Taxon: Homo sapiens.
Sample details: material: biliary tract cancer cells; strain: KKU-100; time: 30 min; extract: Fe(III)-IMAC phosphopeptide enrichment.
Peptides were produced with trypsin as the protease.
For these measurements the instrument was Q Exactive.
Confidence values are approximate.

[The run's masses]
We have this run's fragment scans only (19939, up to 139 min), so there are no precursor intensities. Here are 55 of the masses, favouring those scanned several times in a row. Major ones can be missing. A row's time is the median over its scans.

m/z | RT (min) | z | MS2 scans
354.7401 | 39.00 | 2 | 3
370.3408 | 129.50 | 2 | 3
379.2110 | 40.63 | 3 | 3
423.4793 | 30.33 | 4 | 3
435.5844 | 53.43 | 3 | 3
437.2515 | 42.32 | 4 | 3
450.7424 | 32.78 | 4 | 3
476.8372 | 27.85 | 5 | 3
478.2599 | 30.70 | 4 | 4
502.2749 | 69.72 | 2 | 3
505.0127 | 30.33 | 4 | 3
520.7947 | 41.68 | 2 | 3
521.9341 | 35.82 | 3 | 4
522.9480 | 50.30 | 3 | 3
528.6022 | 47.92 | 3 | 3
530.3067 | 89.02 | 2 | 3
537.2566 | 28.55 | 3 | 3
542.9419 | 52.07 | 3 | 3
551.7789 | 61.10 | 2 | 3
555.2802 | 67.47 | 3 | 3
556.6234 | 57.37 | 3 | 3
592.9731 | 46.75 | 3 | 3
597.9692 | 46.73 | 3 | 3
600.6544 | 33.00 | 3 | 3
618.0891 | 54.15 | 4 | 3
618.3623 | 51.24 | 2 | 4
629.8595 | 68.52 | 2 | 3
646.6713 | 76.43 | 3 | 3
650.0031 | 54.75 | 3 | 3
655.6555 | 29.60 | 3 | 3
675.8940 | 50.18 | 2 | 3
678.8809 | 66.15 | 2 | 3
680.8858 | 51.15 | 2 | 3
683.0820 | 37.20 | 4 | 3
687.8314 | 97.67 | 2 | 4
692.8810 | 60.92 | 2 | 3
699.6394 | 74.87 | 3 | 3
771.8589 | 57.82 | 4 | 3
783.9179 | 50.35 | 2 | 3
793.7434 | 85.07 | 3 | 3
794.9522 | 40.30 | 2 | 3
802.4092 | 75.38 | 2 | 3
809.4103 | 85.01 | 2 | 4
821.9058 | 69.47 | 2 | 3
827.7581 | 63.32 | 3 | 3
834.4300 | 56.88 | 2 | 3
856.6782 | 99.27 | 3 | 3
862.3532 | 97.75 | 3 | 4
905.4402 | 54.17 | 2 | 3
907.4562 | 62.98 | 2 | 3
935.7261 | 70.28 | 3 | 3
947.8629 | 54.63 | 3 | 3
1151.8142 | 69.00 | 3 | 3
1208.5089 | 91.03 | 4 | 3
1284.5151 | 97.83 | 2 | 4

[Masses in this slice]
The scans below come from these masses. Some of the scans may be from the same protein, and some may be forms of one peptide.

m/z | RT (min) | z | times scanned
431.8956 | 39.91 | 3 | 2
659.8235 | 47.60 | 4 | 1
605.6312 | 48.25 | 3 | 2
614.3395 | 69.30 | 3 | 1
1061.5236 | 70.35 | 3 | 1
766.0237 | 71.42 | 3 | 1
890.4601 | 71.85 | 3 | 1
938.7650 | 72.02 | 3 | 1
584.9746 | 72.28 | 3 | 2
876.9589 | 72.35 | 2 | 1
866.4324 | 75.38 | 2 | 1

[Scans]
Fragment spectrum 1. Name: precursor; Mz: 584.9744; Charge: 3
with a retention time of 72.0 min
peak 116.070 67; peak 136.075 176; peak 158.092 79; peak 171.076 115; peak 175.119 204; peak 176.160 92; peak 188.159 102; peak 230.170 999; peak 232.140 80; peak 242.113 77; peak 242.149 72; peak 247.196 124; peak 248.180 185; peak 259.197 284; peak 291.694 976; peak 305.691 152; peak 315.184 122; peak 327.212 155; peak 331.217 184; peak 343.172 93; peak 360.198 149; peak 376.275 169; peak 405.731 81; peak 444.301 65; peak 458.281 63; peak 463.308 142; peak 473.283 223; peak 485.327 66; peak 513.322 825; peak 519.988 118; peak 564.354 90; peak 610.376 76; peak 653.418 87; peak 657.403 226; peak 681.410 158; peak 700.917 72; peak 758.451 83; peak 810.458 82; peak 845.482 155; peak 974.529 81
Candidate sequences:
1) (tmt)-TIS(ph)PAESTALLQGR [secure]
Marked peaks: 158.092 (y1-NH3) | 175.119 (y1) | 230.170 (intact tag) | 232.140 (y2) | 331.217 (b1) | 343.172 (y3-NH3) | 360.198 (y3) | 444.301 (b2) | 473.283 (y4) | 513.322 (b3-H3PO4) | 610.376 (b4-H3PO4) | 657.403 (y6) | 681.410 (b5-H3PO4) | 758.451 (y7) | 810.458 (b6-H3PO4) | 845.482 (y8) | 974.529 (y9)

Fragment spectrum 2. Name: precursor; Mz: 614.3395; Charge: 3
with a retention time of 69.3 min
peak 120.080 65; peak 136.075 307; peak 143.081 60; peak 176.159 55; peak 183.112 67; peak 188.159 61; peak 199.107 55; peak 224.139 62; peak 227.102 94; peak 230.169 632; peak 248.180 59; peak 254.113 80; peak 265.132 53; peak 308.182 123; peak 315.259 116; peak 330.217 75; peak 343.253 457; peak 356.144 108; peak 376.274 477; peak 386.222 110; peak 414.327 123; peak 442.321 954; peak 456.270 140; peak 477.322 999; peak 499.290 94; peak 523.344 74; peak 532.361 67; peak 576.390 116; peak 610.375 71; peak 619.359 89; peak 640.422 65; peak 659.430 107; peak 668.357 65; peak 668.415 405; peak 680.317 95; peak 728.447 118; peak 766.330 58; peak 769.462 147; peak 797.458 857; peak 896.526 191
Candidate sequences:
1) (tmt)-LVPEEVTST(ph)VTK(tmt) [favoured]
2) (tmt)-LVPEEVTS(ph)TVTK(tmt) [outside chance]
Localization is not certain.
Marked peaks (best match): 199.107 (internal PE-CO) | 227.102 (internal PE) | 230.169 (intact tag) | 315.259 (a1) | 330.217 (y4-H3PO4++) | 343.253 (b1) | 356.144 (internal PEE) | 376.274 (y1) | 414.327 (a2) | 442.321 (b2) | 477.322 (y2) | 576.390 (y3) | 640.422 (a4) | 659.430 (y4-H3PO4) | 668.415 (b4) | 769.462 (a5) | 797.458 (b5) | 896.526 (b6)

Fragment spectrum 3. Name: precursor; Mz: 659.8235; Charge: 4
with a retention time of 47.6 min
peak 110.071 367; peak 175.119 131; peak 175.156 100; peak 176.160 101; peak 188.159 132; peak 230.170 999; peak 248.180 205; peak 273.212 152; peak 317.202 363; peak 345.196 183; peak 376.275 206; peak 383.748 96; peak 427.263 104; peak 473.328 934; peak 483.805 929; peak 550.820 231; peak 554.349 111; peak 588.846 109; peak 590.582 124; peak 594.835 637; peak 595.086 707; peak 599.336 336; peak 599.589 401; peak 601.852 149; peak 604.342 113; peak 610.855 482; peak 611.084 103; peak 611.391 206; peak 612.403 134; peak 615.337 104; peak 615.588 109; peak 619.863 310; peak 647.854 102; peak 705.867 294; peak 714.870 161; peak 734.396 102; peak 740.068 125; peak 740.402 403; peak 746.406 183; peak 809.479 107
Candidate sequences:
1) (tmt)-DM(ox)S(ph)LK(tmt)DSGS(ph)DLSHRPK(tmt) [uncertain]
2) (tmt)-DM(ox)S(ph)LK(tmt)DS(ph)GSDLSHRPK(tmt) [outside chance]
3) (tmt)-DM(ox)SLK(tmt)DS(ph)GS(ph)DLSHRPK(tmt) [outside chance]
Localization is not certain.
Marked peaks (best match): 110.071 (Imm-H) | 230.170 (intact tag) | 317.202 (a1) | 345.196 (b1) | 376.275 (y1) | 383.748 (y4++) | 427.263 (y5++) | 473.328 (y2) | 483.805 (y6++) | 604.342 (y9-H3PO4++) | 612.403 (y3-NH3) | 647.854 (y10-H3PO4++)

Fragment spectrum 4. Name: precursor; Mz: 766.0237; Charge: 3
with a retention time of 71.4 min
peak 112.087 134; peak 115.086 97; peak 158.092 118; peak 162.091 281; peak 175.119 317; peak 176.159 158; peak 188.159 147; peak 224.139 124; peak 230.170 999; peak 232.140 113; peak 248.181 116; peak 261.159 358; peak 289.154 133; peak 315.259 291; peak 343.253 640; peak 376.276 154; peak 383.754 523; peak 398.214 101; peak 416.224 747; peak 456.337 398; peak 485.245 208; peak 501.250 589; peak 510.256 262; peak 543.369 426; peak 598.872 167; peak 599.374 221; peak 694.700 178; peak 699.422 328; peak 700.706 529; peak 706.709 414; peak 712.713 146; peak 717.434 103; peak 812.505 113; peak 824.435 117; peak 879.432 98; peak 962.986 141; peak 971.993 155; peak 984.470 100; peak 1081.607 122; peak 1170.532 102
Candidate sequences:
1) (tmt)-LLSSSLT(ph)ADC(cam)SLRS(ph)PSGR [favoured]
2) (tmt)-LLSSS(ph)LTADC(cam)SLRS(ph)PSGR [outside chance]
3) (tmt)-LLSS(ph)SLTADC(cam)SLRS(ph)PSGR [outside chance]
4) (tmt)-LLSSSLTADC(cam)S(ph)LRS(ph)PSGR [outside chance]
Localization is not certain.
Marked peaks (best match): 112.087 (Imm-R-NH3) | 158.092 (y1-NH3) | 175.119 (y1) | 230.170 (intact tag) | 232.140 (y2) | 315.259 (a1) | 343.253 (b1) | 398.214 (y4-H2O) | 416.224 (y4) | 456.337 (b2) | 485.245 (y5-H3PO4) | 501.250 (y9-H3PO4++) | 543.369 (b3) | 699.422 (b5-H2O) | 717.434 (b5) | 812.505 (b6-H2O)

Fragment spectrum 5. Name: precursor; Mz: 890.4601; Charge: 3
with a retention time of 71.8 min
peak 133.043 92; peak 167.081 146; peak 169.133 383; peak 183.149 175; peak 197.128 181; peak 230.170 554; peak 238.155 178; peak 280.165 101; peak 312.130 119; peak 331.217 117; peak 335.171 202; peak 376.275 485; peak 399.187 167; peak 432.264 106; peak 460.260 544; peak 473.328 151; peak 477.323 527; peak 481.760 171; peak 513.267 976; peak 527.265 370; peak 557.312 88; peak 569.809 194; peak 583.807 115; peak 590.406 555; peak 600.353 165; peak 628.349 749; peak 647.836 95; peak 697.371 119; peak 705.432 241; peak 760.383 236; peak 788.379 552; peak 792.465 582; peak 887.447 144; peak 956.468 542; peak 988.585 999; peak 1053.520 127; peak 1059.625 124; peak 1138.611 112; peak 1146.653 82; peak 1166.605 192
Candidate sequences: unidentified

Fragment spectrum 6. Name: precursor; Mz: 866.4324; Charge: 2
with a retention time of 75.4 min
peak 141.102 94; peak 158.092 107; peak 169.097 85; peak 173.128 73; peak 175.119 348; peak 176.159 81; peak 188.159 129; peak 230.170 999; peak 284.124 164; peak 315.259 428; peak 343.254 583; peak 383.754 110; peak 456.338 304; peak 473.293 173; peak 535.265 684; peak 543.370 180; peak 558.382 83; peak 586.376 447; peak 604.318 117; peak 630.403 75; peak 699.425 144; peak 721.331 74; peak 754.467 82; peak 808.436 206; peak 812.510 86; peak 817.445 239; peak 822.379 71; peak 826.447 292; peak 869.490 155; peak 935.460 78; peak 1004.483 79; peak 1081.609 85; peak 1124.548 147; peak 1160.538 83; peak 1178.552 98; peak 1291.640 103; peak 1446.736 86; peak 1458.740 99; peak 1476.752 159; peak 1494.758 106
Candidate sequences:
1) (tmt)-LLSSS(ph)LTADC(cam)SLR [secure]
Marked peaks: 158.092 (y1-NH3) | 175.119 (y1) | 230.170 (intact tag) | 315.259 (a1) | 343.254 (b1) | 456.338 (b2) | 535.265 (y4) | 543.370 (b3) | 630.403 (b4) | 699.425 (b5-H3PO4) | 721.331 (y6) | 812.510 (b6-H3PO4) | 817.445 (precursor-H3PO4++) | 822.379 (y7) | 935.460 (y8) | 1004.483 (y9-H3PO4) | 1178.552 (y11-H3PO4) | 1291.640 (y12-H3PO4)

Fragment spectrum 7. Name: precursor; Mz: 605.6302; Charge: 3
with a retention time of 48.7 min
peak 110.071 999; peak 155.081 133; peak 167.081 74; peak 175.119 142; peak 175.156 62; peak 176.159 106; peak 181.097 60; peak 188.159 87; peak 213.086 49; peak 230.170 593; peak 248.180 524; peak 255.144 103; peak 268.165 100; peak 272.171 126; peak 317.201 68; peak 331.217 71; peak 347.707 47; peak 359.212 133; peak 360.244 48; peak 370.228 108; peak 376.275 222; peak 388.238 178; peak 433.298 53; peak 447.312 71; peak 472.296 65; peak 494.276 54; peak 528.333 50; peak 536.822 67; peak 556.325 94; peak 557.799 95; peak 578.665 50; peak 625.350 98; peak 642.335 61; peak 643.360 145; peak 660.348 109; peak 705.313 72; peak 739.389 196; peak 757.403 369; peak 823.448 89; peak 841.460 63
Candidate sequences:
1) (tmt)-SAPASPT(ph)HPGLMSPR [probable]
2) (tmt)-SAPAS(ph)PTHPGLMSPR [outside chance]
3) (tmt)-SAPASPTHPGLMS(ph)PR [outside chance]
Localization is not certain.
Marked peaks (best match): 110.071 (Imm-H) | 155.081 (internal PG) | 175.119 (y1) | 230.170 (intact tag) | 255.144 (y2-NH3) | 268.165 (internal PGL) | 272.171 (y2) | 317.201 (b1) | 360.244 (a2) | 370.228 (b2-H2O) | 388.238 (b2) | 528.333 (a4) | 556.325 (b4) | 557.799 (b10-H3PO4++) | 625.350 (b5-H2O) | 642.335 (y6-H2O) | 643.360 (b5) | 660.348 (y6) | 739.389 (y7-H2O) | 757.403 (y7) | 823.448 (b7-H3PO4)

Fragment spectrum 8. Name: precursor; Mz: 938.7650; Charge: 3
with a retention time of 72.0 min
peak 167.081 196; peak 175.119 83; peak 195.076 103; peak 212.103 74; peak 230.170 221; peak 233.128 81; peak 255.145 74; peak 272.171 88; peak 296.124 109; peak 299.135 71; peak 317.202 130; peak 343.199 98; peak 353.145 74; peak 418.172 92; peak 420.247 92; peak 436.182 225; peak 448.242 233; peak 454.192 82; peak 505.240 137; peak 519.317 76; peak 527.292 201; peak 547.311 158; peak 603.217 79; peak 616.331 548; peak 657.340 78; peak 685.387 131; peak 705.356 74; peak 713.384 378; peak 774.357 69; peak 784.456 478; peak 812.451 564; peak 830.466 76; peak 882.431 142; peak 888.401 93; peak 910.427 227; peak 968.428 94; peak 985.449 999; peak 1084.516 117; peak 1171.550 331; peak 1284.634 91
Candidate sequences:
1) (tmt)-SMVS(ph)PVPS(ph)PTGTISVPNSC(cam)PASPR [favoured]
2) (tmt)-SMVS(ph)PVPSPTGT(ph)ISVPNSC(cam)PASPR [outside chance]
3) (tmt)-SMVS(ph)PVPSPT(ph)GTISVPNSC(cam)PASPR [outside chance]
Localization is not certain.
Marked peaks (best match): 175.119 (y1) | 212.103 (internal PN) | 230.170 (intact tag) | 255.145 (y2-NH3) | 272.171 (y2) | 299.135 (internal PNS) | 317.202 (b1) | 420.247 (a2) | 448.242 (b2) | 519.317 (a3) | 527.292 (y5) | 547.311 (b3) | 616.331 (b4-H3PO4) | 713.384 (b5-H3PO4) | 774.357 (y7) | 812.451 (b6-H3PO4) | 882.431 (a6) | 888.401 (y8) | 910.427 (b6) | 968.428 (y9-NH3) | 985.449 (y9) | 1084.516 (y10) | 1171.550 (y11) | 1284.634 (y12)

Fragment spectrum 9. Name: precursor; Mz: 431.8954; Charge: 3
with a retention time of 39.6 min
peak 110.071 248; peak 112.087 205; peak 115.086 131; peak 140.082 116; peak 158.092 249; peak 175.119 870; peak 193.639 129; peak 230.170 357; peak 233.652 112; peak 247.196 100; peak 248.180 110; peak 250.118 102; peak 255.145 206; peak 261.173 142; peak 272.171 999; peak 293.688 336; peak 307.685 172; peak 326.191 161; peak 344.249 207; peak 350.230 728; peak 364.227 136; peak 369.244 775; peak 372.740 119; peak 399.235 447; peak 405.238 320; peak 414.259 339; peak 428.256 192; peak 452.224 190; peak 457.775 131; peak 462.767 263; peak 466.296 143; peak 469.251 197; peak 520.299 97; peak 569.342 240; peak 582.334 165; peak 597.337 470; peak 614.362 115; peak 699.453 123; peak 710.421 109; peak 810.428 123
Candidate sequences:
1) (tmt)-RPMLQS(ph)PR [secure]
Marked peaks: 112.087 (Imm-R-NH3) | 158.092 (y1-NH3) | 175.119 (y1) | 193.639 (b1++) | 230.170 (intact tag) | 233.652 (b2-NH3++) | 255.145 (y2-NH3) | 272.171 (y2) | 307.685 (b3++) | 364.227 (b4++) | 399.235 (precursor-H3PO4+++) | 428.256 (b5++) | 462.767 (b6-H3PO4++) | 466.296 (b2-NH3) | 469.251 (y4-H3PO4) | 582.334 (y5-H3PO4) | 597.337 (b3-NH3) | 614.362 (b3) | 710.421 (b4-NH3) | 810.428 (y7-H3PO4)

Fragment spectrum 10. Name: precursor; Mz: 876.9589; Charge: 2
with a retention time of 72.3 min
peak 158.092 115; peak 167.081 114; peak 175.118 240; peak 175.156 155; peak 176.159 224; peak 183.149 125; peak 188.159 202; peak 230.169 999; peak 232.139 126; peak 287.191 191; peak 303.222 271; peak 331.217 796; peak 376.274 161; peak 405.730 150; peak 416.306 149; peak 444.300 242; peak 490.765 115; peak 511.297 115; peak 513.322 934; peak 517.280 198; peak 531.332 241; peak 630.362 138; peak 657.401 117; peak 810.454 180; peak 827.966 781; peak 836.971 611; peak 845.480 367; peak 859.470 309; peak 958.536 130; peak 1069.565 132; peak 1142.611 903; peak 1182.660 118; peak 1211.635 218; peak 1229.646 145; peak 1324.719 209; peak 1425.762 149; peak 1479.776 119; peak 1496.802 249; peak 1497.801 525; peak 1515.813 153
The same neutral mass as scan 1, at another charge and at about the same time. Recurring here: that scan's b1, b2, y1, y2, y6 and y8.
Candidate sequences:
1) (tmt)-TIS(ph)PAESTALLQGR [secure]
Marked peaks: 158.092 (y1-NH3) | 175.118 (y1) | 230.169 (intact tag) | 232.139 (y2) | 303.222 (a1) | 331.217 (b1) | 416.306 (a2) | 444.300 (b2) | 513.322 (b3-H3PO4) | 657.401 (y6) | 810.454 (b6-H3PO4) | 827.966 (precursor-H3PO4++) | 845.480 (y8) | 1069.565 (b9-H3PO4) | 1142.611 (y11) | 1182.660 (b10-H3PO4) | 1211.635 (y12-H3PO4) | 1324.719 (y13-H3PO4)

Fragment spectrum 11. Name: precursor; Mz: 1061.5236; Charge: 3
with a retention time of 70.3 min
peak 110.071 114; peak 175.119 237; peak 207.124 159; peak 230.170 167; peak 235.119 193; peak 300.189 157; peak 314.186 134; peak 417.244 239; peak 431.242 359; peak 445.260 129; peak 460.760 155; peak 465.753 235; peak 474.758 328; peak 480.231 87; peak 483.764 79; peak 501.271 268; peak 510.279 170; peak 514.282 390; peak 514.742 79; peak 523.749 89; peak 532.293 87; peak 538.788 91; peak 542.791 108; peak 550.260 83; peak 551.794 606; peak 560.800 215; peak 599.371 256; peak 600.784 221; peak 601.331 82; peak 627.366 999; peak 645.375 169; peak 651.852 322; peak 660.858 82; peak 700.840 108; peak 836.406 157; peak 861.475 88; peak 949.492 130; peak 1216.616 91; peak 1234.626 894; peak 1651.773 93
Candidate sequences:
1) (tmt)-SQS(ph)LPHSATVTLGGTSDPSTLSSSALSER [uncertain]
2) (tmt)-SQSLPHS(ph)ATVTLGGTSDPSTLSSSALSER [outside chance]
Localization is not certain.
Marked peaks (best match): 110.071 (Imm-H) | 175.119 (y1) | 207.124 (internal PH-CO) | 230.170 (intact tag) | 235.119 (internal PH) | 431.242 (b6-H3PO4++) | 445.260 (b2) | 474.758 (b7-H3PO4++) | 480.231 (b6++) | 510.279 (b8-H3PO4++) | 514.282 (b3-H3PO4) | 514.742 (b7-H2O++) | 523.749 (b7++) | 550.260 (b8-H2O++) | 560.800 (b9-H3PO4++) | 600.784 (b9-H2O++) | 627.366 (b4-H3PO4) | 660.858 (b11-H3PO4++) | 700.840 (b11-H2O++) | 836.406 (y8) | 861.475 (b6-H3PO4) | 949.492 (y9) | 1216.616 (y12-H2O) | 1234.626 (y12) | 1651.773 (y17)

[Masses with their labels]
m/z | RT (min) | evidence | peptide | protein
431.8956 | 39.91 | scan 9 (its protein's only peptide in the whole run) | (tmt)-RPMLQS(ph)PR | KLHL5 (rests on one peptide)
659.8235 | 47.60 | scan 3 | (tmt)-DM(ox)S(ph)LK(tmt)DSGS(ph)DLSHRPK(tmt) (site uncertain) | KAT7
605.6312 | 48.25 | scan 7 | (tmt)-SAPASPT(ph)HPGLMSPR (site uncertain) | FOXK1
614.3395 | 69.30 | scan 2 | (tmt)-LVPEEVTST(ph)VTK(tmt) (site uncertain) | CENPC
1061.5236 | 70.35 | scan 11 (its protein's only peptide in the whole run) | (tmt)-SQS(ph)LPHSATVTLGGTSDPSTLSSSALSER (site uncertain) | TBC1D22A (rests on one peptide)
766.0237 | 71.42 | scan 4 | (tmt)-LLSSSLT(ph)ADC(cam)SLRS(ph)PSGR (site uncertain) | NAA30
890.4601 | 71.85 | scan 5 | not assigned | -
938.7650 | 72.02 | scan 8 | (tmt)-SMVS(ph)PVPS(ph)PTGTISVPNSC(cam)PASPR (site uncertain) | FOXK1
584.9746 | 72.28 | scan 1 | (tmt)-TIS(ph)PAESTALLQGR | CENPC
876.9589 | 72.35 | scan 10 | (tmt)-TIS(ph)PAESTALLQGR | CENPC
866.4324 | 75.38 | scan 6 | (tmt)-LLSSS(ph)LTADC(cam)SLR | NAA30

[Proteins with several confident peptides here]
- Scans 1, 2 and 10: 2 peptides of Centromere protein C (CENPC, Q03188). These scans cover residues 331-344 and 508-519 of its 943 residues.
- Scans 4 and 6: 2 peptides of N-alpha-acetyltransferase 30 (NAA30, Q147X3). These scans cover residues 186-203 of its 362 residues.
- Scans 7 and 8: 2 peptides of Forkhead box protein K1 (FOXK1, P85037). These scans cover residues 236-259 and 416-430 of its 733 residues.